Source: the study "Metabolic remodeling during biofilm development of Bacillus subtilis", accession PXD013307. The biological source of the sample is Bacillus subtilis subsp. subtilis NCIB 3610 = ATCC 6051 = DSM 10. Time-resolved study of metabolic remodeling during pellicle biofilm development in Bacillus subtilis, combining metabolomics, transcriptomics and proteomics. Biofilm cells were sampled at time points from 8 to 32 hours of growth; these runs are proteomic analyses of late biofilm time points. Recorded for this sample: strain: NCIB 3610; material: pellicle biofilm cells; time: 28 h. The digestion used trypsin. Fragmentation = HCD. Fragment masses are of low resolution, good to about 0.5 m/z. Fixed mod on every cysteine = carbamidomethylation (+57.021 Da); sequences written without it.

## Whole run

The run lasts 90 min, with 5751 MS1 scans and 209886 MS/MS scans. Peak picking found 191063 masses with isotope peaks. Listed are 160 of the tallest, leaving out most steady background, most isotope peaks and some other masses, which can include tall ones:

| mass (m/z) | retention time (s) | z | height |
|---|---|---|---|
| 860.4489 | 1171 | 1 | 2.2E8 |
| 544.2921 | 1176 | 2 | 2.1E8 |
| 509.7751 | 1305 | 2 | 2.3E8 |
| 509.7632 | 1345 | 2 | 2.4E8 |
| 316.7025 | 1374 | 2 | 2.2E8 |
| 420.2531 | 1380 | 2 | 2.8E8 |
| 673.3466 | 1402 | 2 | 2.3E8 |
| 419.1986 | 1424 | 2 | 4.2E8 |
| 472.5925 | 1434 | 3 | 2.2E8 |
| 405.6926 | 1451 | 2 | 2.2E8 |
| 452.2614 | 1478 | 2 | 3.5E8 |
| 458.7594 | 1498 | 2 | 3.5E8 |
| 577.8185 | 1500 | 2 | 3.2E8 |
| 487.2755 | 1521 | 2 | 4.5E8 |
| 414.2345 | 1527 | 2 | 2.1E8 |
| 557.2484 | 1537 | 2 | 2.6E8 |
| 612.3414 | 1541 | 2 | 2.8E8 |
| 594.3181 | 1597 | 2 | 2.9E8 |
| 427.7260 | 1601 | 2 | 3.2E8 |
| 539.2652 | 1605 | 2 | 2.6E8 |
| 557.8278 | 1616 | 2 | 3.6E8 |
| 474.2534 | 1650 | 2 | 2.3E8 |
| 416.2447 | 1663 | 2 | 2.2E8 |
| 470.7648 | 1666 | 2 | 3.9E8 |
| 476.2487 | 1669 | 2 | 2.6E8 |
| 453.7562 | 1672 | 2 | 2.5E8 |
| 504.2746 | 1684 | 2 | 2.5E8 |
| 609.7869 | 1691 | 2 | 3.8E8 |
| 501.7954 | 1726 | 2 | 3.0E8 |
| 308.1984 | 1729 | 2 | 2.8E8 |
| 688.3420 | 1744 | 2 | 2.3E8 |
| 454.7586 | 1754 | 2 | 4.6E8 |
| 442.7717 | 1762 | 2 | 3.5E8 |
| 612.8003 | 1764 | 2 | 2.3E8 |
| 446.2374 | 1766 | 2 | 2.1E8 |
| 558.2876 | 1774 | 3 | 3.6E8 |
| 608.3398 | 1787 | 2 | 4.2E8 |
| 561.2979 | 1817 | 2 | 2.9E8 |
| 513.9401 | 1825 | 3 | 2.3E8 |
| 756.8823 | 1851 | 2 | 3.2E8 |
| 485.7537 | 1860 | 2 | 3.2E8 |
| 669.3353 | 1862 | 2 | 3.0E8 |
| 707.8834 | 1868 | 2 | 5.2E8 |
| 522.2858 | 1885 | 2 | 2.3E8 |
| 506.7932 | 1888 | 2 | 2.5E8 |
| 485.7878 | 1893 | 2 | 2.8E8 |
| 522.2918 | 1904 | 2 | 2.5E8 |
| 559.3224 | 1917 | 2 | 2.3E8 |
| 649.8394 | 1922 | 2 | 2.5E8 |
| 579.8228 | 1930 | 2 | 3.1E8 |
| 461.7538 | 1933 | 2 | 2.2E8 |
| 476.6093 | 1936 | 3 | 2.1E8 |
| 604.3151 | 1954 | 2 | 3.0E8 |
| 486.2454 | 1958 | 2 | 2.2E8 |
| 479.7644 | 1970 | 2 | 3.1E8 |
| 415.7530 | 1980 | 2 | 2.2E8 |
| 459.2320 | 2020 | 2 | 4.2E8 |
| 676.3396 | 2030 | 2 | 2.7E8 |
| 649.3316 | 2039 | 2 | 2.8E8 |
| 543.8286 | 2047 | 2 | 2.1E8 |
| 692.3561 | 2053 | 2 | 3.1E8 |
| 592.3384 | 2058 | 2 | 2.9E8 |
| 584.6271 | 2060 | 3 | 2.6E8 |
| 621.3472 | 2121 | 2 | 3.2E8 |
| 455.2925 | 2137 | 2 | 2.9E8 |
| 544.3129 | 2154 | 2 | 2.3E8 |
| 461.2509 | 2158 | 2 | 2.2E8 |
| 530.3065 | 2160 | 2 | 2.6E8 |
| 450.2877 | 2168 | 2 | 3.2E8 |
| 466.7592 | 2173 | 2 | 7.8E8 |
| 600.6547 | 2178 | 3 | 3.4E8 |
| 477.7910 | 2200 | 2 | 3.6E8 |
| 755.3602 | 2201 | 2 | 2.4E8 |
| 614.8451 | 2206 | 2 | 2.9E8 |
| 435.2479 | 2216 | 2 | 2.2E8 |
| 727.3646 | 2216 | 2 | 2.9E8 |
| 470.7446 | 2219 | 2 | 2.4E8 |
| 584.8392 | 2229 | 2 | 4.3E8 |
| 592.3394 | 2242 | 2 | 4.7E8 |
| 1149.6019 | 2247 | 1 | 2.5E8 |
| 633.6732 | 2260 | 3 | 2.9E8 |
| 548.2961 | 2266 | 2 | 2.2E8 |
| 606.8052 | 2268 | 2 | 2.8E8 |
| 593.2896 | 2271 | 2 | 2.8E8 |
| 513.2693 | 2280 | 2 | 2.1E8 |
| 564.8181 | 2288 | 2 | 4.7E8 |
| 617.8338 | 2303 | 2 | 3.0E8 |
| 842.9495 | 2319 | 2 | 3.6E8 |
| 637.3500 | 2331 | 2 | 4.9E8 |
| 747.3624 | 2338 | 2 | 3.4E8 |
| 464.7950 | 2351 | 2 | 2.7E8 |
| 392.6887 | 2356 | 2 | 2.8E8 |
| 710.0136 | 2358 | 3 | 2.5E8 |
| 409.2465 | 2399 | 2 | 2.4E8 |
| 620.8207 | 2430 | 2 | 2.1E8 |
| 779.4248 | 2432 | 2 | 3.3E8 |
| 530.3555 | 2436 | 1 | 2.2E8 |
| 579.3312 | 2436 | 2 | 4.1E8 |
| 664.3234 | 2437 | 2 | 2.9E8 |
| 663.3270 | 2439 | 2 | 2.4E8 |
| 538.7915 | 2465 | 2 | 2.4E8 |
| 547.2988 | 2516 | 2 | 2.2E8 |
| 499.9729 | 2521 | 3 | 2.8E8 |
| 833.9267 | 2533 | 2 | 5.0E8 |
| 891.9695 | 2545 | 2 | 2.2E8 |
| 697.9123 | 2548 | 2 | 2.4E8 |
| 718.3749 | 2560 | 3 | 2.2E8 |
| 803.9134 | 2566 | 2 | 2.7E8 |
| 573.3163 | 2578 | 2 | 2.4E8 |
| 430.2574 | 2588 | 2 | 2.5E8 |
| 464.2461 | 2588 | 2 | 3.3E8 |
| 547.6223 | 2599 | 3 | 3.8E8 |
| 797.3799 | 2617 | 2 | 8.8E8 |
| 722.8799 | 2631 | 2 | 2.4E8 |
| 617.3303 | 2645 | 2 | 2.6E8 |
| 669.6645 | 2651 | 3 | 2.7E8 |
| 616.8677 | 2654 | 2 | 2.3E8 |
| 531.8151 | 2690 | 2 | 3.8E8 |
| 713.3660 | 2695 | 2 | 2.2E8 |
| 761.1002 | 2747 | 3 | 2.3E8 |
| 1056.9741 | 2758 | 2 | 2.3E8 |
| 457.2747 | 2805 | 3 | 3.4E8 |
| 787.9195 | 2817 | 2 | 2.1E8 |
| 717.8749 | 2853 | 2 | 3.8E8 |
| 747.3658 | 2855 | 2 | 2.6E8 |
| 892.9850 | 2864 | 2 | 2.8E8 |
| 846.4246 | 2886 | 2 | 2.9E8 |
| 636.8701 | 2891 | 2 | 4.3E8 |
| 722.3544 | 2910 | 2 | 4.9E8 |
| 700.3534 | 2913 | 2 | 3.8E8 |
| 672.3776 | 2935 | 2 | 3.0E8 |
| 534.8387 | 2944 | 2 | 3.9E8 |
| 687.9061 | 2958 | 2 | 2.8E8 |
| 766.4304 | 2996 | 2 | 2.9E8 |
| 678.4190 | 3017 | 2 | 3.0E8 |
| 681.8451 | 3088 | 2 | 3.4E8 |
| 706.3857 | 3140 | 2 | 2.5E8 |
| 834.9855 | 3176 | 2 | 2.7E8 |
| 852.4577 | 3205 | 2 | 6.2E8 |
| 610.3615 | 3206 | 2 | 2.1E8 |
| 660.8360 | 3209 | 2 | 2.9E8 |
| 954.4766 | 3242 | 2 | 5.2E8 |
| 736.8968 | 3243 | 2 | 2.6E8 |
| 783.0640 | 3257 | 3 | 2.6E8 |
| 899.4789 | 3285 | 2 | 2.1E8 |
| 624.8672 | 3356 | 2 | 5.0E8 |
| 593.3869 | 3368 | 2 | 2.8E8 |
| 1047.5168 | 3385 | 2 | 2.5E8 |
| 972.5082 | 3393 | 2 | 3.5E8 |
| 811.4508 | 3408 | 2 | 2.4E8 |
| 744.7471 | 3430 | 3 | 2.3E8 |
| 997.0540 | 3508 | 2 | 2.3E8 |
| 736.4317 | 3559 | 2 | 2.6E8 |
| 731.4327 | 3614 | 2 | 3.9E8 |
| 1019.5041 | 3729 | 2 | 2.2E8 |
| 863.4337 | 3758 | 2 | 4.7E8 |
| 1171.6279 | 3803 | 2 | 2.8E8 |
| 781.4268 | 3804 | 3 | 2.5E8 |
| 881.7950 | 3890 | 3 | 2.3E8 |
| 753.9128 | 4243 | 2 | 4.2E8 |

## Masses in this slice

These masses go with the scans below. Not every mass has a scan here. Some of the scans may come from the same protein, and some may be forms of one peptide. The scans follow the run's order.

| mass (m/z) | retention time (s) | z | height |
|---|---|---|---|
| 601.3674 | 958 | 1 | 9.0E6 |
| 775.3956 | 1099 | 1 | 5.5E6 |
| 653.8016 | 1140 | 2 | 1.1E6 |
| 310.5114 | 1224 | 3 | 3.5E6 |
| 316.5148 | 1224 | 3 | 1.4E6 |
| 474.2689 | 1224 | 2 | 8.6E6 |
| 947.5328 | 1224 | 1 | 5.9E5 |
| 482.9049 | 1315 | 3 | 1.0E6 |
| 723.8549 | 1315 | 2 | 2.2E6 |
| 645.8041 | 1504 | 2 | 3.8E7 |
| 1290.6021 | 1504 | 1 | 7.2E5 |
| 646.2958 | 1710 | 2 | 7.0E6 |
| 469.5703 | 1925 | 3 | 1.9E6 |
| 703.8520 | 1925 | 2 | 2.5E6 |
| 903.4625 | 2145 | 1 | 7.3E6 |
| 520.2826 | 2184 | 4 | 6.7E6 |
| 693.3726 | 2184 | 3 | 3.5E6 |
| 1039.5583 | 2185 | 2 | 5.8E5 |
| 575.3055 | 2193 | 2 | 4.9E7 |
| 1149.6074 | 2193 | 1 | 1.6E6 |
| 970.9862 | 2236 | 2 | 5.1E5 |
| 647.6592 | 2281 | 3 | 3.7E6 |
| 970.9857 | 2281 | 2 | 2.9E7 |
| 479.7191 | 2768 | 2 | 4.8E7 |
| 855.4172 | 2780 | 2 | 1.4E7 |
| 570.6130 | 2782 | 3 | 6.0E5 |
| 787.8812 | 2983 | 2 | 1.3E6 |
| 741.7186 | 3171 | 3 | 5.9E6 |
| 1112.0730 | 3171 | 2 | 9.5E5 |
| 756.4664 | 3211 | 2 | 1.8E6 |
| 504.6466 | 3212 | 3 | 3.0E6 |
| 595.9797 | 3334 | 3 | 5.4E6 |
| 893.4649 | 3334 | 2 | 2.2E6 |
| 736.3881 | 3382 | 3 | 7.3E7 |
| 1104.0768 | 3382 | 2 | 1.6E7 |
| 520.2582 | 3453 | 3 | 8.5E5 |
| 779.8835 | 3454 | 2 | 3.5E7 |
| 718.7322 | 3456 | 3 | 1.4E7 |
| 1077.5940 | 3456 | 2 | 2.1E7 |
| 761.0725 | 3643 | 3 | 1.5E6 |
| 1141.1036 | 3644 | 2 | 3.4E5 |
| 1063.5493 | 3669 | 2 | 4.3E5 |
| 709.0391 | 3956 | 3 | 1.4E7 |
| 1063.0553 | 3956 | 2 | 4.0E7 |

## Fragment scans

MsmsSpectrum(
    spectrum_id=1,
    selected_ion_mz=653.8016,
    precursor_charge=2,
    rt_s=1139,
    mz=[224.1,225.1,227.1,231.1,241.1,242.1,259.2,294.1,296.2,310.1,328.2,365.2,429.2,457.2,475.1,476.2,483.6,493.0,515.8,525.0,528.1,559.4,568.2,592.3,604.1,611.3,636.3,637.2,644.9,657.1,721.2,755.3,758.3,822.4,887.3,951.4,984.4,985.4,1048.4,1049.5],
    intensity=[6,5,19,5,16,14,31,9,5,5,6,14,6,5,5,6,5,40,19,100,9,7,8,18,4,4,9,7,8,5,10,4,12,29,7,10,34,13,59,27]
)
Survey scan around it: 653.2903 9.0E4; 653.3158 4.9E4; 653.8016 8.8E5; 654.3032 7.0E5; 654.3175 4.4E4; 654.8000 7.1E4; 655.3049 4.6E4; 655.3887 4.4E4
Ions assigned: 525.0 = y9^2, 1048.4 = y9, 259.2 = b3, 822.4 = y7, 1049.5 = y9 isotope, 515.8 = y9-H2O^2, 592.3 = y5, 241.1 = b3-H2O, 365.2 = y3, 721.2 = y6, 951.4 = y8, 294.1 = y2, 644.9 = prec-H2O^2, 559.4 = y10-H2O^2, 328.2 = a4, 231.1 = a3, 457.2 = a5, 475.1 = y4-H2O
Rank 1: NGSPETEVQAM[Oxidation]K
Confidence in the match: 99%
Runners-up: n/a
Source protein: Cephalosporin-C deacetylase (cah, P94388)

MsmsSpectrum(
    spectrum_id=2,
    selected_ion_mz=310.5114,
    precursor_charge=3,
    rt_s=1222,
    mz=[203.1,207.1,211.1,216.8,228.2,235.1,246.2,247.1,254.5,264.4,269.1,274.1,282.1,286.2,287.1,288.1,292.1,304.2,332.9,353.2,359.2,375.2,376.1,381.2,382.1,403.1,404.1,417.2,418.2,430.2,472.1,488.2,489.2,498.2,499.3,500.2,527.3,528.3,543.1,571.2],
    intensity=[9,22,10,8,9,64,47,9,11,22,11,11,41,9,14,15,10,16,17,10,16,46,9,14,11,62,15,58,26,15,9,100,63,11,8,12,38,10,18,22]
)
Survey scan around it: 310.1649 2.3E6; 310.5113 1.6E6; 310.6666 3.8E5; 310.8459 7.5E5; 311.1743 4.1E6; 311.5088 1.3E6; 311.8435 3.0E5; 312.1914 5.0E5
Ions assigned: 403.1 = b4, 246.2 = y2, 527.3 = y5, 264.4 = y5^2, 571.2 = b6, 332.9 = y6^2, 359.2 = y3, 404.1 = b4 isotope, 430.2 = y4, 381.2 = y7^2, 500.2 = b5, 528.3 = y5 isotope, 286.2 = b6^2, 216.8 = y6-NH3^3
Rank 1: [Gln->pyro-Glu]-QGPHPAIVK
Confidence in the match: 99%
Runners-up: n/a
Source protein: a variant or close relative of Cephalosporin-C deacetylase (cah, P94388)

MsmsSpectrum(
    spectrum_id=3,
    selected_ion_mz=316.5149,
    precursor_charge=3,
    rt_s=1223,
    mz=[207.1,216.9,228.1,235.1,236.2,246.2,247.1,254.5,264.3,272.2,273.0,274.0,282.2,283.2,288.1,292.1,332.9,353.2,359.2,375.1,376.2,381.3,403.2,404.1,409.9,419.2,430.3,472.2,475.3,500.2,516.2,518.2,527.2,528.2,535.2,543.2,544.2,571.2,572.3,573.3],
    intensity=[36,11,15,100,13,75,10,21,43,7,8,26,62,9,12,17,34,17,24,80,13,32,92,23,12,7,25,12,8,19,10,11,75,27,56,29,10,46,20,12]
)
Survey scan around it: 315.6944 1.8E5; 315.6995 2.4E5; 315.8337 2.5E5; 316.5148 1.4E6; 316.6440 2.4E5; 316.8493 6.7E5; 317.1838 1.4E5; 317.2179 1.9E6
Ions assigned: 527.2 = y5, 246.2 = y2, 264.3 = y5^2, 332.9 = y6^2, 381.3 = y7^2, 528.2 = y5 isotope, 430.3 = y4, 359.2 = y3, 228.1 = y2-H2O, 409.9 = y8^2, 518.2 = b5
Rank 1: EGPHPAIVK
Confidence in the match: 99%
Runners-up: n/a
Source protein: Cephalosporin-C deacetylase (cah, P94388)

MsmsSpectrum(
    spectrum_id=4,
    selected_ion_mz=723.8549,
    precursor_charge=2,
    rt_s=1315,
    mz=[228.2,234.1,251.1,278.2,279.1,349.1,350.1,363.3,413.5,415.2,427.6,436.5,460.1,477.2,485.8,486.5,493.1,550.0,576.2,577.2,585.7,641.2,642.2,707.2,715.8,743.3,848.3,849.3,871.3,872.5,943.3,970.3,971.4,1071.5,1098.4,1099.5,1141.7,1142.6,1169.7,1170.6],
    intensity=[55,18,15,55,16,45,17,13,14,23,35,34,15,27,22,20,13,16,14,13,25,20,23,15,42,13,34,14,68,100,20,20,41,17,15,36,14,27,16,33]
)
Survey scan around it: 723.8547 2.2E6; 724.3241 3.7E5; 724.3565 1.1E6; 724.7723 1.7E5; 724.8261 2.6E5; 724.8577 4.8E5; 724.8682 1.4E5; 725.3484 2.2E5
Ions assigned: 871.3 = b8, 278.2 = y2, 349.1 = y3, 715.8 = prec-NH3^2, 477.2 = y4, 415.2 = b4, 485.8 = b9^2, 641.2 = b6, 970.3 = b9, 550.0 = b10^2, 1169.7 = b11, 1098.4 = b10, 460.1 = y4-NH3, 576.2 = y5
Rank 1: RNGSPETEVQAMK
Confidence in the match: 99%
Runners-up: n/a
Source protein: Cephalosporin-C deacetylase (cah, P94388)

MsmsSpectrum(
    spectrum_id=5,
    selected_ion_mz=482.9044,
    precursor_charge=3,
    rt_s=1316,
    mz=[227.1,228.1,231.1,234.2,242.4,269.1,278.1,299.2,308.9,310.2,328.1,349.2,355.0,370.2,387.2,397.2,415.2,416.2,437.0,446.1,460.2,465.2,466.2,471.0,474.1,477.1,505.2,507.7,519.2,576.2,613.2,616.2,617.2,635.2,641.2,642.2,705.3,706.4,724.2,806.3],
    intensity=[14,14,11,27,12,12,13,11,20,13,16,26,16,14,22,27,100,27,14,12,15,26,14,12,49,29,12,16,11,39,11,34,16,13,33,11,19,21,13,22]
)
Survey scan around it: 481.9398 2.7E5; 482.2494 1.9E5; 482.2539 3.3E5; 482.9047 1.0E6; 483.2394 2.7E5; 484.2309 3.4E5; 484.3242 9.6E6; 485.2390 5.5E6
Same neutral mass as scan 4, in a different charge state and at about the same time. The peaks in common include scan 4's b4, b6, y2, y3, y4 and y5.
Ions assigned: 415.2 = b4, 576.2 = y5, 641.2 = b6, 477.1 = y4, 416.2 = b4 isotope, 349.2 = y3, 806.3 = y7, 387.2 = a4, 705.3 = y6, 328.1 = b3, 278.1 = y2, 724.2 = b7-H2O, 642.2 = b6 isotope
Rank 1: RNGSPETEVQAMK
Confidence in the match: 99%
Runners-up: n/a
Source protein: Cephalosporin-C deacetylase (cah, P94388)

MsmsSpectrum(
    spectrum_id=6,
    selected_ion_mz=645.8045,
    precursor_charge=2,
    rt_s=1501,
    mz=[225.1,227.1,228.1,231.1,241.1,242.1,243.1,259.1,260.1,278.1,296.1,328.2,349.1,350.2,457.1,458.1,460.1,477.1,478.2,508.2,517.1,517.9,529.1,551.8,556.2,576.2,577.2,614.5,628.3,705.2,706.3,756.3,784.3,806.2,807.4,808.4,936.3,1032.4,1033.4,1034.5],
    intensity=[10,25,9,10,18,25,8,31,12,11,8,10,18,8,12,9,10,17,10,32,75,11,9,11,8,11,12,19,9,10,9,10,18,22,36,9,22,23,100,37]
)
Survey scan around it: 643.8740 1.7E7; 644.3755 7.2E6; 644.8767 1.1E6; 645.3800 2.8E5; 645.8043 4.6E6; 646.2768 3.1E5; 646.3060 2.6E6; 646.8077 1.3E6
Against scan 1, the neutral mass is about 15.99 Da lighter. Shared peaks include scan 1's b3. Shifted by that mass: scan 1's y2 to 278.1, y3 to 349.1, y5 to 576.2, y6 to 705.2, y7 to 806.2.
Ions assigned: 517.1 = y9^2, 259.1 = b3, 242.1 = b3-NH3, 1032.4 = y9, 806.2 = y7, 349.1 = y3, 241.1 = b3-H2O, 477.1 = y4, 457.1 = a5, 576.2 = y5, 278.1 = y2, 328.2 = a4, 460.1 = y4-NH3, 705.2 = y6, 231.1 = a3
Rank 1: NGSPETEVQAMK
Confidence in the match: 99%
Runners-up: n/a
Source protein: Cephalosporin-C deacetylase (cah, P94388)

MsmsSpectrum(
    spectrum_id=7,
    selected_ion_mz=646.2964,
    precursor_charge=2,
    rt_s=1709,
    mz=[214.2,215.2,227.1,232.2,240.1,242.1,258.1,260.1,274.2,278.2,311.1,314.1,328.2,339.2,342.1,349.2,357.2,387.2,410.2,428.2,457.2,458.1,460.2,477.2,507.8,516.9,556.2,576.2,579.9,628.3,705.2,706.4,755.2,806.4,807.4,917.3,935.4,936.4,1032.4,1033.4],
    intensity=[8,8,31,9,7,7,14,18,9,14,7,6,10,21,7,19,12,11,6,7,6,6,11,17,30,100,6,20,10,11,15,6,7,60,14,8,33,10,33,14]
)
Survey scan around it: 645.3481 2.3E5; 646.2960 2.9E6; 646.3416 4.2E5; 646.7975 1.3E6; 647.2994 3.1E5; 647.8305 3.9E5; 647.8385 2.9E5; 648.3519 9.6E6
Relative to scan 6, the neutral mass is about 0.98 Da heavier. Shared peaks include scan 6's y2, y3, y4, y5, y6, y7, y9 and y9^2.
Ions assigned: 516.9 = y9^2, 806.4 = y7, 1032.4 = y9, 935.4 = y8, 507.8 = y9-H2O^2, 339.2 = b4-H2O, 576.2 = y5, 349.2 = y3, 260.1 = b3, 477.2 = y4, 705.2 = y6, 807.4 = y7 isotope, 278.2 = y2, 1033.4 = y9 isotope, 357.2 = b4, 460.2 = y4-NH3, 936.4 = y8 isotope, 579.9 = y11-H2O^2, 232.2 = a3, 917.3 = y8-H2O, 242.1 = b3-H2O
Rank 1: N[Deamidated]GSPETEVQAMK
Confidence in the match: 95%
Runners-up: n/a
Source protein: Cephalosporin-C deacetylase (cah, P94388)

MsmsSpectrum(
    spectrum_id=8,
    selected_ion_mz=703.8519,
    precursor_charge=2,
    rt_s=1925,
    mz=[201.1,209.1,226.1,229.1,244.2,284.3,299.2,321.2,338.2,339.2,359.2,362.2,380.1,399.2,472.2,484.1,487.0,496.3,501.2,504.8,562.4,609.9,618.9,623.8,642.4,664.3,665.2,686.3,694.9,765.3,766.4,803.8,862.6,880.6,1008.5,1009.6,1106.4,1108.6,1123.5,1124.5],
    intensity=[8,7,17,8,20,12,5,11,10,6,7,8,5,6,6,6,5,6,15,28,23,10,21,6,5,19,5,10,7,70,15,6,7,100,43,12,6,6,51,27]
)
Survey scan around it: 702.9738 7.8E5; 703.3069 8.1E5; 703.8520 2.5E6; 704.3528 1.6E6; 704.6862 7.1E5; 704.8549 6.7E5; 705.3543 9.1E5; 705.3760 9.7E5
Ions assigned: 880.6 = y6, 765.3 = y5, 1123.5 = y8, 1008.5 = y7, 504.8 = y7^2, 1124.5 = y8 isotope, 562.4 = y8^2, 618.9 = y9^2, 664.3 = y4, 501.2 = y3, 766.4 = y5 isotope, 1009.6 = y7 isotope, 284.3 = b3, 321.2 = y2-NH3, 338.2 = y2, 609.9 = y9-H2O^2, 694.9 = prec-H2O^2, 399.2 = b4, 484.1 = y3-NH3, 665.2 = y4 isotope, 642.4 = b6
Rank 1: GILDKDTYYYR
Confidence in the match: 99%
Runners-up: n/a
Source protein: Cephalosporin-C deacetylase (cah, P94388)

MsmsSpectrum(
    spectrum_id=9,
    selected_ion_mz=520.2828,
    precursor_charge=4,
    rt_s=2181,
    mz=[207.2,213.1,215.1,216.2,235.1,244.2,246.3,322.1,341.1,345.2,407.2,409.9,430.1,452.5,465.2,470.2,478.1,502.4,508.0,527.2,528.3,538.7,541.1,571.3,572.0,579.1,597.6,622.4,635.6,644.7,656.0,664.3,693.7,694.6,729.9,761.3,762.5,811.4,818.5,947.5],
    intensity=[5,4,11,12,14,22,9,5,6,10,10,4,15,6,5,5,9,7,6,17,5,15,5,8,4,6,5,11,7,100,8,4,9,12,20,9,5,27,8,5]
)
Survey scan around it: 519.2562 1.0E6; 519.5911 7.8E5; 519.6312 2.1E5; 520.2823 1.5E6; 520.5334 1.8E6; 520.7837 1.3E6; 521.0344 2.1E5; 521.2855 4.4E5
Compared with scan 3, this peptide measures about 1130.58 Da heavier. The peaks in common include scan 3's y2, y5 and y8^2.
Ions assigned: 644.7 = y12^2 or b18^3, 811.4 = y15^2, 244.2 = a3, 527.2 = y5, 538.7 = y10^2, 215.1 = b2, 246.3 = y2, 693.7 = y13^2, 761.3 = y7, 818.5 = y8, 502.4 = b9^2, 341.1 = y3-H2O, 541.1 = y15^3, 528.3 = y5 isotope, 465.2 = y9-H2O^2, 947.5 = y9, 409.9 = y8^2, 664.3 = y6
Rank 1: ITGWYAVPDKEGPHPAIVK
Confidence in the match: 99%
Runners-up: n/a
Source protein: Cephalosporin-C deacetylase (cah, P94388)

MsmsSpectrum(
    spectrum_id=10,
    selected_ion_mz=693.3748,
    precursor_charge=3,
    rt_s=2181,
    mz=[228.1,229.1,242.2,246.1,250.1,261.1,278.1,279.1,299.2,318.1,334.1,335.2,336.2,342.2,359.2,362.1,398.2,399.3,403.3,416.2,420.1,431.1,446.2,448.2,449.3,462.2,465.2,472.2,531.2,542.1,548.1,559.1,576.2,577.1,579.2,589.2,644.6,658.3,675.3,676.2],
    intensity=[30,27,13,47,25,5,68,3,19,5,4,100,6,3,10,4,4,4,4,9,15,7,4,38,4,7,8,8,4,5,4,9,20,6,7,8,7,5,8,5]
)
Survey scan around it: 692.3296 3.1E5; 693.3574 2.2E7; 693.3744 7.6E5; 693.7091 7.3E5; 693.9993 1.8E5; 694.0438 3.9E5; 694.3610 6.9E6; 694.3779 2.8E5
Ions assigned: 246.1 = y2, 228.1 = y2-H2O, 359.2 = y3
Rank 1: ITGWYAVPDKEGPHPAIVK
Confidence in the match: 45%
Runners-up: n/a
Source protein: Cephalosporin-C deacetylase (cah, P94388), if the peptide is right

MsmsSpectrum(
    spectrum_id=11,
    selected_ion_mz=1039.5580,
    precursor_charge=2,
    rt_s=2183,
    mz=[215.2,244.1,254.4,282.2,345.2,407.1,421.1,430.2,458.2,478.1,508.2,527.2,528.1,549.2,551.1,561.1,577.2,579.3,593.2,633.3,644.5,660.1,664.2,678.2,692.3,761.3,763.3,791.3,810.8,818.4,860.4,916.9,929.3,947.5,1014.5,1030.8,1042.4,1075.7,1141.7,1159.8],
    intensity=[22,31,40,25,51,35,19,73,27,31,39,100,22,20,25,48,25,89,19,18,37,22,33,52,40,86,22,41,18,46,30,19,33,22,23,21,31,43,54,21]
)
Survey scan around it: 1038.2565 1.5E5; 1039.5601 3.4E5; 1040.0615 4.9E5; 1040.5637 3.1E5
The same neutral mass as scan 9, in a different charge state and at about the same time. Shared peaks include scan 9's y5, y6, y7, y8 and y9.
Ions assigned: 527.2 = y5, 761.3 = y7, 430.2 = y4, 818.4 = y8, 1075.7 = y10, 791.3 = b7, 692.3 = b6, 644.5 = y12^2, 664.2 = y6, 244.1 = a3, 860.4 = b16^2 or a8, 458.2 = b4, 528.1 = y5 isotope, 763.3 = a7, 947.5 = y9, 916.9 = b17^2, 593.2 = a5, 810.8 = y15^2
Rank 1: ITGWYAVPDKEGPHPAIVK
Confidence in the match: 99%
Runners-up: n/a
Source protein: Cephalosporin-C deacetylase (cah, P94388)

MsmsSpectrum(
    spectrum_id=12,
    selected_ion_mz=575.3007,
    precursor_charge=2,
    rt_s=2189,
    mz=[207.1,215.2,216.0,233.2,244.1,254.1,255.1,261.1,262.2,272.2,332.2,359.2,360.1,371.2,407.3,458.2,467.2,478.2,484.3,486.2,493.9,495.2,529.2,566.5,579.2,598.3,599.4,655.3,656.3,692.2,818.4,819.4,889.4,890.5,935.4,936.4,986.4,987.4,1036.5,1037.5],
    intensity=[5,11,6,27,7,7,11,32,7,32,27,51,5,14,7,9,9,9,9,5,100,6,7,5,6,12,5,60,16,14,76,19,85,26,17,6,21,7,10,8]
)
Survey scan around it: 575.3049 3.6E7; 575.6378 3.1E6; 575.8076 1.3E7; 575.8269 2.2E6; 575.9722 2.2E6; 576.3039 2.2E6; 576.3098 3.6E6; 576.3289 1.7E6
Ions assigned: 359.2 = y3, 272.2 = b3, 935.4 = y8, 692.2 = b6 or y6, 215.2 = b2, 255.1 = b3-NH3, 1036.5 = y9, 458.2 = b4 or y4, 1037.5 = y9 isotope, 529.2 = y5, 254.1 = b3-H2O, 936.4 = y8 isotope, 360.1 = y3 isotope
Rank 1: ITGWYAVPDK
Confidence in the match: 99%
Runners-up: n/a
Source protein: Cephalosporin-C deacetylase (cah, P94388)

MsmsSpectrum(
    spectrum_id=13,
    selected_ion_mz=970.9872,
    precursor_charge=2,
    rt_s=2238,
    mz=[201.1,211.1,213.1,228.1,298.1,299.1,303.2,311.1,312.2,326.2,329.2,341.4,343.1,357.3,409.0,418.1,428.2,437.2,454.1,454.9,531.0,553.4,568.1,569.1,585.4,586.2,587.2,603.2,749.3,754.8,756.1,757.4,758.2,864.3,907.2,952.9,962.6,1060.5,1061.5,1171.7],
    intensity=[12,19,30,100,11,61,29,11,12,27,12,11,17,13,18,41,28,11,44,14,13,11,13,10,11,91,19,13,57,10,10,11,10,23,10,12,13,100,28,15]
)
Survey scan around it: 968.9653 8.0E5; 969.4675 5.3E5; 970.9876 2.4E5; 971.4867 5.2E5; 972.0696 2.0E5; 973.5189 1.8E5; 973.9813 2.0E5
Ions assigned: 228.1 = b2, 1060.5 = y10, 586.2 = y6, 299.1 = b3, 749.3 = y7, 418.1 = y4, 303.2 = y3, 1061.5 = y10 isotope, 428.2 = b4, 864.3 = y8 or b8-NH3, 587.2 = y6 isotope, 211.1 = b2-NH3, 531.0 = y10^2, 757.4 = y14^2
Rank 1: VQAEPDLQPVDYPADGVK
Confidence in the match: 99%
Runners-up: n/a
Source protein: Cephalosporin-C deacetylase (cah, P94388)

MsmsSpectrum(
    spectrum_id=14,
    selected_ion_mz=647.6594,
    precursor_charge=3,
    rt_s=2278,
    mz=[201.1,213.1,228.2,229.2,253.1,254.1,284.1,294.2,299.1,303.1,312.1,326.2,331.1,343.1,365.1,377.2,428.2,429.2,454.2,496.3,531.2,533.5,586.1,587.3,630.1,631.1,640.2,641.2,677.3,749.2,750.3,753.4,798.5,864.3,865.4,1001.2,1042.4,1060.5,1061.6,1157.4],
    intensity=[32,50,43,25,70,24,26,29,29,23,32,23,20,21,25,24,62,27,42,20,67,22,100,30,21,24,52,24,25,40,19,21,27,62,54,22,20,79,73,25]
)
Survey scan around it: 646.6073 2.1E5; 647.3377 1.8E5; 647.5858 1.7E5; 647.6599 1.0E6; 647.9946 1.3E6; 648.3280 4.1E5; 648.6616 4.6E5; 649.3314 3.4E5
Same neutral mass as scan 13, at another charge. Recurring here: scan 13's b3, b4, y3, y6, y7, y10 and y10^2.
Ions assigned: 586.1 = y6, 1060.5 = y10, 531.2 = y10^2, 428.2 = b4, 864.3 = y8, 640.2 = b6, 228.2 = b2 or y2-H2O, 749.2 = y7, 587.3 = y6 isotope, 294.2 = y6^2, 299.1 = b3, 377.2 = b7^2, 641.2 = b6 isotope, 303.1 = y3, 753.4 = b7 or b14-H2O^2, 750.3 = y7 isotope
Rank 1: VQAEPDLQPVDYPADGVK
Confidence in the match: 99%
Runners-up: n/a
Source protein: Cephalosporin-C deacetylase (cah, P94388)

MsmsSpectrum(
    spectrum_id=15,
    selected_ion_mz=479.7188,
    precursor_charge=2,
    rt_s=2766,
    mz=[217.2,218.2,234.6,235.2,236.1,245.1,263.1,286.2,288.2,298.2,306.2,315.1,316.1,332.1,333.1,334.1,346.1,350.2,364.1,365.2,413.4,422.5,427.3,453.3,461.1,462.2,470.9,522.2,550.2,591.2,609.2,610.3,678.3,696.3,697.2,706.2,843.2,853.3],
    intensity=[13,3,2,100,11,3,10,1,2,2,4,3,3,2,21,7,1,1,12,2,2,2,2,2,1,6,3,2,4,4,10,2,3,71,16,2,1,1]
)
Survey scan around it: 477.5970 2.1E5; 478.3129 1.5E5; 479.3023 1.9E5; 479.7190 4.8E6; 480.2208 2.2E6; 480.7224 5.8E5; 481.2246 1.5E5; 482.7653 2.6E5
Ions assigned: 235.2 = a2, 696.3 = y5, 333.1 = y2, 697.2 = y5 isotope, 263.1 = b2, 609.2 = y4, 462.2 = y3-H2O, 591.2 = y4-H2O, 316.1 = y2-NH3, 470.9 = prec-H2O^2, 678.3 = y5-H2O, 315.1 = y2-H2O, 245.1 = b2-H2O, 610.3 = y4 isotope
Rank 1: DFSEFWK
Confidence in the match: 80%
Runners-up: n/a
Source protein: Cephalosporin-C deacetylase (cah, P94388), if the peptide is right

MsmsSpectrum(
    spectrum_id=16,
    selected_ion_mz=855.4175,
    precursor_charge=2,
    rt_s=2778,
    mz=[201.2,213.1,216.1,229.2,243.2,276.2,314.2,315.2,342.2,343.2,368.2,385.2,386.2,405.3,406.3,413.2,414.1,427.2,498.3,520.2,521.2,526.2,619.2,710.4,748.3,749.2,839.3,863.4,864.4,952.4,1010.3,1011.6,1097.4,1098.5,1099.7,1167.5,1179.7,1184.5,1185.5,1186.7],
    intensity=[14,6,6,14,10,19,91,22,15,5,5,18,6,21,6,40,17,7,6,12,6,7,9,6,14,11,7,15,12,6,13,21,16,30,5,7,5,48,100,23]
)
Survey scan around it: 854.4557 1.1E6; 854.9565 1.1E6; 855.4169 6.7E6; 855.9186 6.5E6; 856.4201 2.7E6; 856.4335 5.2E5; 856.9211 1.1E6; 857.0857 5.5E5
Ions assigned: 314.2 = b3, 1184.5 = y10, 413.2 = b4, 405.3 = y3, 276.2 = y2, 385.2 = a4, 1097.4 = y9, 863.4 = y7, 748.3 = y6, 1010.3 = y8, 520.2 = y4, 619.2 = y5, 526.2 = b5, 1167.5 = y10-NH3, 498.3 = a5, 406.3 = y3 isotope
Rank 1: ALEVISSFDEVDETR
Confidence in the match: 99%
Runners-up: n/a
Source protein: Cephalosporin-C deacetylase (cah, P94388)

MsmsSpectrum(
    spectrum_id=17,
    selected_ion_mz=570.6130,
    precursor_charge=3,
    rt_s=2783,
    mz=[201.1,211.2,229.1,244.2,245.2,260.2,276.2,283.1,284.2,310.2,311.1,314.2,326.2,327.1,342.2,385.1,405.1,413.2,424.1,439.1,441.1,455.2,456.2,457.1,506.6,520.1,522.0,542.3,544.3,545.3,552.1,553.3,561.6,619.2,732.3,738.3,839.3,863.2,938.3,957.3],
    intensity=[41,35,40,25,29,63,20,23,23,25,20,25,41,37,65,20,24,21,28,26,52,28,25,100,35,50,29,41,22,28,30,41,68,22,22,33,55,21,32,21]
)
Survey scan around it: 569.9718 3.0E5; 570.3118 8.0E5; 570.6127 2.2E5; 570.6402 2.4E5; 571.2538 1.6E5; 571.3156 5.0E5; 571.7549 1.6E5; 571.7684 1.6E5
The same neutral mass as scan 16, at another charge and at about the same time. Shared peaks include scan 16's b3, b4, y2, y3, y4, y5 and y7.
Ions assigned: 520.1 = y4, 310.2 = y5^2, 314.2 = b3, 405.1 = y3, 619.2 = y5, 413.2 = b4, 863.2 = y7, 276.2 = y2
Rank 1: ALEVISSFDEVDETR
Confidence in the match: 99%
Runners-up: n/a
Source protein: Cephalosporin-C deacetylase (cah, P94388)

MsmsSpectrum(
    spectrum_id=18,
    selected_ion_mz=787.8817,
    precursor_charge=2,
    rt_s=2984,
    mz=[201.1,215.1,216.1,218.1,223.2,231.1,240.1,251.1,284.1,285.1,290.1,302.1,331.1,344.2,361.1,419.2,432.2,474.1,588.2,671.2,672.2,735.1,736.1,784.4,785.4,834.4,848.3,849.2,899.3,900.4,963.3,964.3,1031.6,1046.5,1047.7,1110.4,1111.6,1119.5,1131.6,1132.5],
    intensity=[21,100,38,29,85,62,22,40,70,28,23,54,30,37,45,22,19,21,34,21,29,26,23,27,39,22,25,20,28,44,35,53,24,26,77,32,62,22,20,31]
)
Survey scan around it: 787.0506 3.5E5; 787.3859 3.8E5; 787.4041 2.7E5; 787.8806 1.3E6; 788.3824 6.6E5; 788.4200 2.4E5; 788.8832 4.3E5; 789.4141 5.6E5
Ions assigned: 215.1 = b2, 284.1 = b3-H2O, 302.1 = b3, 361.1 = y3, 963.3 = y8, 588.2 = y5, 1110.4 = y9, 735.1 = y6, 848.3 = y7, 290.1 = y2, 474.1 = y4
Rank 1: TLSYFDIM[Oxidation]NLADR
Confidence in the match: 99%
Runners-up: n/a
Source protein: Cephalosporin-C deacetylase (cah, P94388)

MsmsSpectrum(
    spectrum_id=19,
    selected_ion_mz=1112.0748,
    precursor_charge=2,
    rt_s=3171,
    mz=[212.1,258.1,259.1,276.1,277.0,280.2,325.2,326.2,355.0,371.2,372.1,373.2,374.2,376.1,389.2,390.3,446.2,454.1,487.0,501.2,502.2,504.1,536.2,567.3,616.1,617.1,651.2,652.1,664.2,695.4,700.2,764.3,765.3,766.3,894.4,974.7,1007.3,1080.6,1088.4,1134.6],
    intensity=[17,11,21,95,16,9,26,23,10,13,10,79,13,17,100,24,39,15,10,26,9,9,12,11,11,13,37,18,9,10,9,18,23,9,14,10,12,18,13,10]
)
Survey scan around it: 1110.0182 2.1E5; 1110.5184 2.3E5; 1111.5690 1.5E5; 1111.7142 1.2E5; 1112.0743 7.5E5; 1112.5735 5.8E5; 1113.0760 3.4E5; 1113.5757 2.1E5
Ions assigned: 389.2 = b3, 276.1 = y2, 373.2 = y3, 651.2 = b5, 501.2 = y4, 390.3 = b3 isotope, 765.3 = y6, 259.1 = y2-NH3 or b2-NH3, 764.3 = b6, 652.1 = b5 isotope, 371.2 = b3-H2O, 374.2 = y3 isotope, 536.2 = b4, 258.1 = b2-H2O or y2-H2O, 974.7 = y16^2 or b16^2, 1134.6 = y9, 664.2 = y5, 766.3 = y6 isotope, 502.2 = y4 isotope
Rank 1: M[Oxidation]QLFDLPLDQLQTYKPEK
Confidence in the match: 99%
Runners-up: n/a
Source protein: Cephalosporin-C deacetylase (cah, P94388)

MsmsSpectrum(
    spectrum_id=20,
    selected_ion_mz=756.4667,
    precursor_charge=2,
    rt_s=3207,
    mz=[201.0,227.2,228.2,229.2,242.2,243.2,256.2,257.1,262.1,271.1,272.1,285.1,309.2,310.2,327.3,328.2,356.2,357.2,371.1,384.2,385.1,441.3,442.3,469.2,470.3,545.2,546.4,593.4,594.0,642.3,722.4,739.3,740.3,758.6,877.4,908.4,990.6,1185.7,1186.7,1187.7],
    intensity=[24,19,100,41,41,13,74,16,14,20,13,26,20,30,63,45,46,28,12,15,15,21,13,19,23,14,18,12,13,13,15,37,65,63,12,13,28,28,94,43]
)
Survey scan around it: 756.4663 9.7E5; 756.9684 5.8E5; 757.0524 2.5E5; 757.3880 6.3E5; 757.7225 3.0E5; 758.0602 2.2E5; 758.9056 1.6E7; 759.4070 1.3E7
Ions assigned: 228.2 = b2, 327.3 = b3, 310.2 = b3-NH3, 1185.7 = y11, 470.3 = y4-H2O, 309.2 = b3-H2O, 545.2 = y5 or y10^2, 262.1 = y2, 593.4 = y11^2
Rank 1: VKVPVLMSIGLIDK
Confidence in the match: 90%
Runners-up: n/a
Source protein: Cephalosporin-C deacetylase (cah, P94388)

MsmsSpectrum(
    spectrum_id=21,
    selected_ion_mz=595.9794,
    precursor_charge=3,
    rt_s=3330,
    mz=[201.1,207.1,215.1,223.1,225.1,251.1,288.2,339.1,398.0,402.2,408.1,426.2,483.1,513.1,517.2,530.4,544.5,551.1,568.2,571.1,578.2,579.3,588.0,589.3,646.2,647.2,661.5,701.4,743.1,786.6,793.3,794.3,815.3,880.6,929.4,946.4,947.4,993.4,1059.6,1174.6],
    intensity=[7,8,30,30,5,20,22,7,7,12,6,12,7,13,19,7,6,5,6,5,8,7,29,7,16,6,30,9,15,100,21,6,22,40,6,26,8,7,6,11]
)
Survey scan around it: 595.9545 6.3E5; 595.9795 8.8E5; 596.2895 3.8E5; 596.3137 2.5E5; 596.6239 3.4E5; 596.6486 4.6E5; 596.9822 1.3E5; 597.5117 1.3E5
Against scan 18, the neutral mass is about 211.17 Da heavier. Shared peaks include that scan's b2. Shifted by that mass: that scan's y6 to 946.4 (y8 here), y7 to 1059.6 (y9 here), y8 to 1174.6 (y10 here).
Ions assigned: 786.6 = y13^2, 215.1 = b2, 661.5 = y11^2, 588.0 = y10^2, 946.4 = y8, 815.3 = y7, 517.2 = y4, 743.1 = y12^2, 402.2 = y3, 1174.6 = y10, 701.4 = y6, 947.4 = y8 isotope, 530.4 = y9^2, 1059.6 = y9, 408.1 = y7^2, 929.4 = y8-NH3
Rank 1: TLSYFDIMNLADRVK
Confidence in the match: 99%
Runners-up: n/a
Source protein: Cephalosporin-C deacetylase (cah, P94388)

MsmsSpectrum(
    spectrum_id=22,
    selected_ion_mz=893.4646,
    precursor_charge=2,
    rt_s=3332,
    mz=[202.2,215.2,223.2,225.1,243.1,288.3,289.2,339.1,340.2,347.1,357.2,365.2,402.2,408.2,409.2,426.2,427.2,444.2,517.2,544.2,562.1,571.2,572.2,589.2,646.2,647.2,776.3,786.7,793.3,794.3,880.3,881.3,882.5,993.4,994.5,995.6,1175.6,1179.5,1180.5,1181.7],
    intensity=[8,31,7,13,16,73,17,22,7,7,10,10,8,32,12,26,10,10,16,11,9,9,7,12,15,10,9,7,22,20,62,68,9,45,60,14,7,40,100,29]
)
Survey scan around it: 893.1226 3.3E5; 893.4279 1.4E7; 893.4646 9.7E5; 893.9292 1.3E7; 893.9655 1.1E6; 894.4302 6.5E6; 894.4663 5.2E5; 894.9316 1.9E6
The same neutral mass as scan 21, in a different charge state and at about the same time. The peaks in common include that scan's b2, y3, y4, y7^2 and y13^2.
Ions assigned: 1180.5 = b10-H2O, 408.2 = y7^2, 215.2 = b2, 1181.7 = b10-H2O isotope, 517.2 = y4, 571.2 = y5-NH3, 402.2 = y3, 786.7 = y13^2
Rank 1: TLSYFDIMNLADRVK
Confidence in the match: 90%
Runners-up: n/a
Source protein: Cephalosporin-C deacetylase (cah, P94388)

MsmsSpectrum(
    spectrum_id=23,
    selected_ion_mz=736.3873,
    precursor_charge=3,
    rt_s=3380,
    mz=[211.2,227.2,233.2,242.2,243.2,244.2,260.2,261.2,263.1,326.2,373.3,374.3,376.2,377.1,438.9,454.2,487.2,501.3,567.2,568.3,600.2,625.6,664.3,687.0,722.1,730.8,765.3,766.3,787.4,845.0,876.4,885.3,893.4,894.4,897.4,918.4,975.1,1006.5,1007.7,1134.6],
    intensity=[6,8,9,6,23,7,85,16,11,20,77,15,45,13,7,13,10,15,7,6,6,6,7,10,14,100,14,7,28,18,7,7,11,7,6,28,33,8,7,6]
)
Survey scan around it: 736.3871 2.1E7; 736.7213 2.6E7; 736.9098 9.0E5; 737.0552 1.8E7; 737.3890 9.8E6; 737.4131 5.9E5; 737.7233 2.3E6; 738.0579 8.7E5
Against scan 19, the neutral mass is about 15.99 Da lighter. Recurring here: that scan's y3, y4, y5, y6 and y9.
Ions assigned: 260.2 = b2, 373.3 = y3, 918.4 = y15^2 or b15^2, 787.4 = y13^2, 243.2 = b2-NH3, 374.3 = y3 isotope, 501.3 = y4, 765.3 = y6, 722.1 = b12^2, 893.4 = y7, 1006.5 = y8, 894.4 = y7 isotope, 664.3 = y5, 766.3 = y6 isotope, 876.4 = y7-NH3, 242.2 = b2-H2O, 1134.6 = y9, 625.6 = y10^2
Rank 1: MQLFDLPLDQLQTYKPEK
Confidence in the match: 99%
Runners-up: n/a
Source protein: Cephalosporin-C deacetylase (cah, P94388)

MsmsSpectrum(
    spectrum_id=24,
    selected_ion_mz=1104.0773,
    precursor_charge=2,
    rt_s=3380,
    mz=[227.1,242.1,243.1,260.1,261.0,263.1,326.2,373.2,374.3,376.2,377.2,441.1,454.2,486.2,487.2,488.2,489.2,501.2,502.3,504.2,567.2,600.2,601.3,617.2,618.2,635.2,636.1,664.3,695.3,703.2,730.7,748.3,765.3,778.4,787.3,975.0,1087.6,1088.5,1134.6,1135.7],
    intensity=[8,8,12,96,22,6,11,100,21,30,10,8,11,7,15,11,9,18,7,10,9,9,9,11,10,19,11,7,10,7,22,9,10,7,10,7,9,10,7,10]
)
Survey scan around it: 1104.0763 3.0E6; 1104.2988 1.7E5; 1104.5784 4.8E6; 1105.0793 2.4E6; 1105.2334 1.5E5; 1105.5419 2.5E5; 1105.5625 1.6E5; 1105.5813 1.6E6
Same neutral mass as scan 23, in a different charge state and at about the same time. The peaks in common include that scan's b2, y4, y5, y6 and y9.
Ions assigned: 373.2 = y3 or b3, 260.1 = b2, 635.2 = b5, 501.2 = y4, 243.1 = b2-NH3, 617.2 = b5-H2O, 636.1 = b5 isotope, 765.3 = y6, 748.3 = b6, 242.1 = b2-H2O, 664.3 = y5, 1134.6 = y9
Rank 1: MQLFDLPLDQLQTYKPEK
Confidence in the match: 90%
Runners-up: n/a
Source protein: Cephalosporin-C deacetylase (cah, P94388)

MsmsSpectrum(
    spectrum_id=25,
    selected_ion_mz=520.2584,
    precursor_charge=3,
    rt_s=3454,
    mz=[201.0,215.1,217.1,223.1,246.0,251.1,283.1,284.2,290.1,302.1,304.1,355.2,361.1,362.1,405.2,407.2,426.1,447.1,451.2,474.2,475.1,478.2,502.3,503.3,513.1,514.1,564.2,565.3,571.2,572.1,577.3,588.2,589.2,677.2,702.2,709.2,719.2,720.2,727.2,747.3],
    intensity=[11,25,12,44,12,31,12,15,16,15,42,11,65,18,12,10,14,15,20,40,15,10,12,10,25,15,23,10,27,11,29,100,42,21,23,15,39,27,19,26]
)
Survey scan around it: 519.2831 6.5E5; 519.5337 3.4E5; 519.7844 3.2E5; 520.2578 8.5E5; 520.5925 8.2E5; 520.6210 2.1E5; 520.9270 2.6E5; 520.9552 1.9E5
Against scan 18, the neutral mass is about 16.00 Da lighter. The peaks in common include scan 18's b2, b3, y2, y3, y4 and y5. Moved by the same mass: scan 18's y6 to 719.2.
Ions assigned: 588.2 = y5, 361.1 = y3, 589.2 = y5 isotope, 474.2 = y4, 719.2 = y6, 571.2 = y5-NH3, 215.1 = b2, 702.2 = y6-NH3, 727.2 = b6, 362.1 = y3 isotope, 290.1 = y2, 475.1 = y4 isotope, 302.1 = b3, 572.1 = y5-NH3 isotope, 355.2 = b6-H2O^2
Rank 1: TLSYFDIMNLADR
Confidence in the match: 99%
Runners-up: n/a
Source protein: Cephalosporin-C deacetylase (cah, P94388)

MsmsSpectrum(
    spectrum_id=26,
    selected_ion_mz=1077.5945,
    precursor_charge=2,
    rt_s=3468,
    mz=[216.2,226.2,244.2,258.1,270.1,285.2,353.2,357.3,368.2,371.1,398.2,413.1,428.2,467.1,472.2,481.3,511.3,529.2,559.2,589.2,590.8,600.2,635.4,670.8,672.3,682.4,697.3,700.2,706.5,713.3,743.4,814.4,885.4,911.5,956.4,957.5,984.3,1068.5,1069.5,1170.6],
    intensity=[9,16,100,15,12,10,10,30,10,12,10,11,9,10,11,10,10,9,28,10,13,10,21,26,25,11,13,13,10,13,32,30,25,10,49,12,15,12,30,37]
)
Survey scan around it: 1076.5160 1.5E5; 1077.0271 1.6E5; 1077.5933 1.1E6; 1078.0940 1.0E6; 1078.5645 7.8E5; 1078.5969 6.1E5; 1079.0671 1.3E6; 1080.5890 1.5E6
Ions assigned: 244.2 = y2, 956.4 = y10, 1170.6 = y12, 743.4 = y7, 1069.5 = y11, 814.4 = y8 or b10, 357.3 = y3, 559.2 = y5, 670.8 = y14^2, 885.4 = y9, 672.3 = y6, 226.2 = y2-H2O, 984.3 = b12, 700.2 = b8, 270.1 = b3, 957.5 = y10 isotope, 371.1 = b4, 472.2 = y4, 682.4 = b8-H2O, 353.2 = b4-H2O, 428.2 = b5
Rank 1: IGVTGGSQGGGLTIAAAALSDIPK
Confidence in the match: 99%
Runners-up: n/a
Source protein: Cephalosporin-C deacetylase (cah, P94388)

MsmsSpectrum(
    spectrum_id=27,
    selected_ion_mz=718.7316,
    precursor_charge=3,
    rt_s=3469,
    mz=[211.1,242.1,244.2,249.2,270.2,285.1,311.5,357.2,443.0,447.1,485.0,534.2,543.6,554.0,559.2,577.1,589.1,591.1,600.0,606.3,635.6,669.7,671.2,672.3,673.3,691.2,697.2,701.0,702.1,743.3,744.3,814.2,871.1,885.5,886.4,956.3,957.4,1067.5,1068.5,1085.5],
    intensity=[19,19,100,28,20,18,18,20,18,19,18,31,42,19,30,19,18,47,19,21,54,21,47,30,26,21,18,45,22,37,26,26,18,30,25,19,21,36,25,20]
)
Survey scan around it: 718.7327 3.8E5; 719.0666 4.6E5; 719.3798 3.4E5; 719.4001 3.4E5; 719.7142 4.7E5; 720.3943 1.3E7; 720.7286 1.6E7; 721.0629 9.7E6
Same neutral mass as scan 26, in a different charge state and at about the same time. Recurring here: scan 26's b3, y2, y3, y5, y7 and y9.
Ions assigned: 244.2 = y2, 635.6 = b15^2, 671.2 = y14^2 or b16^2, 543.6 = b13^2, 743.3 = y7, 534.2 = b13-H2O^2, 885.5 = y9, 559.2 = y5, 814.2 = b10 or y8, 270.2 = b3, 1085.5 = b13, 357.2 = y3, 600.0 = b14^2, 956.3 = b22^2 or y10, 242.1 = a3, 485.0 = b6, 697.2 = b17-H2O^2
Rank 1: IGVTGGSQGGGLTIAAAALSDIPK
Confidence in the match: 99%
Runners-up: n/a
Source protein: Cephalosporin-C deacetylase (cah, P94388)

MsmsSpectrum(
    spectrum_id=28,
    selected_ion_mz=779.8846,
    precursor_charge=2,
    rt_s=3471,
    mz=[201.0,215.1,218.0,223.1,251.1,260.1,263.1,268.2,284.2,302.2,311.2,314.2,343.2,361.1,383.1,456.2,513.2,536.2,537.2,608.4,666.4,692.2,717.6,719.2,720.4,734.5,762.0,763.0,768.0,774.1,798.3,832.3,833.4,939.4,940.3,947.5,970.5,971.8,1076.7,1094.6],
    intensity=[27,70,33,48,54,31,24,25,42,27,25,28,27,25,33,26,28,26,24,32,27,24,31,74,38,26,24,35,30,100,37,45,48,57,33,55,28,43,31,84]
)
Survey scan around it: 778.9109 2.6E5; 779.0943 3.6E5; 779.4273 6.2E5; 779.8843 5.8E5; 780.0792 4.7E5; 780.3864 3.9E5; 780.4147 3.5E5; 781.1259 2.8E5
Same neutral mass as scan 25, at another charge and at about the same time. The peaks in common include scan 25's b2, b3, y3 and y6.
Ions assigned: 1094.6 = y9, 719.2 = y6, 215.1 = b2, 947.5 = y8, 832.3 = y7, 284.2 = b3-H2O, 720.4 = y6 isotope, 302.2 = b3, 343.2 = y3-H2O, 456.2 = y4-H2O, 361.1 = y3
Rank 1: TLSYFDIMNLADR
Confidence in the match: 99%
Runners-up: n/a
Source protein: Cephalosporin-C deacetylase (cah, P94388)

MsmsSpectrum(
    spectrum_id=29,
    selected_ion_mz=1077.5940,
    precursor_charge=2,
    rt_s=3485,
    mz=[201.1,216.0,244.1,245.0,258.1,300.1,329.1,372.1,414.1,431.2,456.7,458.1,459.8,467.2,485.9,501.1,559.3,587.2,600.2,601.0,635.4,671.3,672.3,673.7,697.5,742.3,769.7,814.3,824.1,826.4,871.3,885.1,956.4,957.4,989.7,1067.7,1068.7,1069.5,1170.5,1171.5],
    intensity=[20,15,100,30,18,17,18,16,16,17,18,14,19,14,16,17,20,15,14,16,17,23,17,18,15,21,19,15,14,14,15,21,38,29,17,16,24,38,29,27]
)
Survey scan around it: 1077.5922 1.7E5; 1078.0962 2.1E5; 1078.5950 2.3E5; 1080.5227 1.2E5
The same precursor as scan 26 and at about the same time. Shared peaks include that scan's y2, y5, y10 and y11.
Ions assigned: 244.1 = y2, 1069.5 = y11, 956.4 = y10, 1170.5 = y12 or a14, 957.4 = y10 isotope, 1068.7 = prec-H2O^2, 559.3 = y5, 672.3 = y6 or a8, 814.3 = b10 or y8, 871.3 = b11, 467.2 = b6-H2O
Rank 1: IGVTGGSQGGGLTIAAAALSDIPK
Confidence in the match: 90%
Runners-up: n/a
Source protein: Cephalosporin-C deacetylase (cah, P94388)

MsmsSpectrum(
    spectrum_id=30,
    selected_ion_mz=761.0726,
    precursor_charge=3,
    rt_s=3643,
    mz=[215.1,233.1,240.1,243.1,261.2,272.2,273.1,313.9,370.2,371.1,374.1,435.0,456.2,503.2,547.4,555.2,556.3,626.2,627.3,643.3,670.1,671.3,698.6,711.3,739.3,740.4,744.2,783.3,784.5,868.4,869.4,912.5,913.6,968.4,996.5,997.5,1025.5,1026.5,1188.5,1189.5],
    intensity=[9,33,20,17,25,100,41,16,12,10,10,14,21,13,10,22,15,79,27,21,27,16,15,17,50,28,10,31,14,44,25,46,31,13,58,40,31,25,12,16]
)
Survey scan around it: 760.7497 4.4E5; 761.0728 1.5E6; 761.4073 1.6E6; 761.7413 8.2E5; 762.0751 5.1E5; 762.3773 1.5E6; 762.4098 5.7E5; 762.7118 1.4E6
Ions assigned: 626.2 = b6, 996.5 = b9, 739.3 = b7, 912.5 = y7, 868.4 = b8, 997.5 = b9 isotope, 1025.5 = y8, 783.3 = y6, 740.4 = b7 isotope, 627.3 = b6 isotope, 670.1 = y5, 869.4 = b8 isotope, 1026.5 = y8 isotope, 555.2 = b5, 643.3 = y10^2, 456.2 = b4, 711.3 = a7, 313.9 = b6^2, 435.0 = b8^2, 784.5 = y6 isotope, 370.2 = b7^2, 1188.5 = y9, 547.4 = b10^2
Rank 1: RAIDVALEQPYLEINSFFR
Confidence in the match: 99%
Runners-up: n/a
Source protein: Cephalosporin-C deacetylase (cah, P94388)

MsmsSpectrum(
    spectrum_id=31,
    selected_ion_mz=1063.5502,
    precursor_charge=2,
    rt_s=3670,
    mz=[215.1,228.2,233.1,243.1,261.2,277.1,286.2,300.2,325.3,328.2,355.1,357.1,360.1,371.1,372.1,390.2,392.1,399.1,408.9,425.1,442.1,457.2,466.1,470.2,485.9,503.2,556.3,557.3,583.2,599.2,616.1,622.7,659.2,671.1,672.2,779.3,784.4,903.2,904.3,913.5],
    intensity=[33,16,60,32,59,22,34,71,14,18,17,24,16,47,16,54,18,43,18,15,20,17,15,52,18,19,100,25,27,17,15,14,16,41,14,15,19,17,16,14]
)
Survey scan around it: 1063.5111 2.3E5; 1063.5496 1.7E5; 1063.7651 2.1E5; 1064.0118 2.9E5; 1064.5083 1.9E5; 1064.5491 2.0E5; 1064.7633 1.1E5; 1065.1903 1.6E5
Ions assigned: 556.3 = y4, 300.2 = b3, 470.2 = b5, 371.1 = a4, 399.1 = b4, 671.1 = y5, 583.2 = b6, 557.3 = y4 isotope, 442.1 = a5, 784.4 = y6, 672.2 = y5 isotope, 913.5 = y7
Rank 1: AIDVALEQPYLEIN[Deamidated]SFFR
Confidence in the match: 40%
Runners-up: n/a
Source protein: Cephalosporin-C deacetylase (cah, P94388), if the peptide is right

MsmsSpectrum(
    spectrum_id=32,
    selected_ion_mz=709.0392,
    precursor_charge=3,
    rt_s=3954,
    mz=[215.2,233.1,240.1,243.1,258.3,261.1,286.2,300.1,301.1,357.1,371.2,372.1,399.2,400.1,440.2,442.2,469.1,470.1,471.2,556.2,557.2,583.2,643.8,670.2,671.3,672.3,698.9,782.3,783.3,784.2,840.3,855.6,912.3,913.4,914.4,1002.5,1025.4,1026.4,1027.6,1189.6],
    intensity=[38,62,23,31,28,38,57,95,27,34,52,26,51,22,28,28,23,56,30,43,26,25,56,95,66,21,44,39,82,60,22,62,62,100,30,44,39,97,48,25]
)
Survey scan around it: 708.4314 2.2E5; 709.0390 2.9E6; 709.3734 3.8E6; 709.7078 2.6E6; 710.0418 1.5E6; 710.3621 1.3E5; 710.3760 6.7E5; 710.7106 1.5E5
Against scan 30, the neutral mass is about 156.10 Da lighter. The peaks in common include that scan's y5, y6, y7, y8 and y10^2. Moved by the same mass: scan 30's b4 to 300.1 (b3 here), b5 to 399.2 (b4 here), b6 to 470.1 (b5 here), b7 to 583.2 (b6 here), b9 to 840.3 (b8 here).
Ions assigned: 913.4 = y15^2, 670.2 = y5, 300.1 = b3, 783.3 = y6, 912.3 = y7, 643.8 = y10^2, 470.1 = b5, 399.2 = b4, 556.2 = y4, 1025.4 = y8, 442.2 = a5, 583.2 = b6, 469.1 = y3, 840.3 = b8
Rank 1: AIDVALEQPYLEINSFFR
Confidence in the match: 99%
Runners-up: n/a
Source protein: Cephalosporin-C deacetylase (cah, P94388)

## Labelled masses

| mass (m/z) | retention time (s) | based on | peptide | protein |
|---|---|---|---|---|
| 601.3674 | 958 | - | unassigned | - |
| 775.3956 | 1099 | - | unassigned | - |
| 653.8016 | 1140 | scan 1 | NGSPETEVQAM[Oxidation]K | cah |
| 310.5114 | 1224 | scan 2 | [Gln->pyro-Glu]-QGPHPAIVK | a variant or close relative of cah |
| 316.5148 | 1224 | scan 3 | EGPHPAIVK | cah |
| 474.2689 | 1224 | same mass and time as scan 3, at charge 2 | EGPHPAIVK | cah |
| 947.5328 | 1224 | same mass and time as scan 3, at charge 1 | EGPHPAIVK | cah |
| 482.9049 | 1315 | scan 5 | RNGSPETEVQAMK | cah |
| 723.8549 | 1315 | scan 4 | RNGSPETEVQAMK | cah |
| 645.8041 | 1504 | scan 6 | NGSPETEVQAMK | cah |
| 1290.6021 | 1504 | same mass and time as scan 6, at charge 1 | NGSPETEVQAMK | cah |
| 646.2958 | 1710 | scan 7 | N[Deamidated]GSPETEVQAMK | cah |
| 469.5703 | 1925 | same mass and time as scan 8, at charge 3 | GILDKDTYYYR | cah |
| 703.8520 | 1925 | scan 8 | GILDKDTYYYR | cah |
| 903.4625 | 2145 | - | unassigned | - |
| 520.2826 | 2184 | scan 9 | ITGWYAVPDKEGPHPAIVK | cah |
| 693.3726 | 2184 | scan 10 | ITGWYAVPDKEGPHPAIVK (only a guess) | cah, if the peptide is right |
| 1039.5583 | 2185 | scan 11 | ITGWYAVPDKEGPHPAIVK | cah |
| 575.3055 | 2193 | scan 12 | ITGWYAVPDK | cah |
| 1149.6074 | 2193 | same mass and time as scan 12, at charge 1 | ITGWYAVPDK | cah |
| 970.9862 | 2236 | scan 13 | VQAEPDLQPVDYPADGVK | cah |
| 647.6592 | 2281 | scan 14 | VQAEPDLQPVDYPADGVK | cah |
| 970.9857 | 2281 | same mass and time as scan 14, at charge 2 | VQAEPDLQPVDYPADGVK | cah |
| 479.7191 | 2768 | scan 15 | DFSEFWK (uncertain) | cah, if the peptide is right |
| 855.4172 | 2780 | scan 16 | ALEVISSFDEVDETR | cah |
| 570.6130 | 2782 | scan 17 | ALEVISSFDEVDETR | cah |
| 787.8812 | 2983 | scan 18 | TLSYFDIM[Oxidation]NLADR | cah |
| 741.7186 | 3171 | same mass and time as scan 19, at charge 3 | M[Oxidation]QLFDLPLDQLQTYKPEK | cah |
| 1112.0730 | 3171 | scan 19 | M[Oxidation]QLFDLPLDQLQTYKPEK | cah |
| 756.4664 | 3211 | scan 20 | VKVPVLMSIGLIDK | cah |
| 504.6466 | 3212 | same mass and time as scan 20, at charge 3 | VKVPVLMSIGLIDK | cah |
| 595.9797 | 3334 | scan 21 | TLSYFDIMNLADRVK | cah |
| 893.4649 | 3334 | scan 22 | TLSYFDIMNLADRVK | cah |
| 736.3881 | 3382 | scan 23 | MQLFDLPLDQLQTYKPEK | cah |
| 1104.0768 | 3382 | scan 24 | MQLFDLPLDQLQTYKPEK | cah |
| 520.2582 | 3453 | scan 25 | TLSYFDIMNLADR | cah |
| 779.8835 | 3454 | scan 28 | TLSYFDIMNLADR | cah |
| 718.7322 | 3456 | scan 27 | IGVTGGSQGGGLTIAAAALSDIPK | cah |
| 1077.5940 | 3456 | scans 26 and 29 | IGVTGGSQGGGLTIAAAALSDIPK | cah |
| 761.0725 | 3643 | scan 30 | RAIDVALEQPYLEINSFFR | cah |
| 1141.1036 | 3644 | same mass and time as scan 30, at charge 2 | RAIDVALEQPYLEINSFFR | cah |
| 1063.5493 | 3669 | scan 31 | AIDVALEQPYLEIN[Deamidated]SFFR (only a guess) | cah, if the peptide is right |
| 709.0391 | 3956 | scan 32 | AIDVALEQPYLEINSFFR | cah |
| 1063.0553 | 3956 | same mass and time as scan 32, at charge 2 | AIDVALEQPYLEINSFFR | cah |

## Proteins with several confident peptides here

- Scans 1, 2, 3, 4, 5, 6, 7, 8, 9, 11, 12, 13, 14, 16, 17, 18, 19, 20, 21, 22, 23, 24, 25, 26, 27, 28, 29, 30 and 32: 16 peptides of Cephalosporin-C deacetylase (cah, P94388) or of its close relatives. Scans 10, 15 and 31 may belong here too.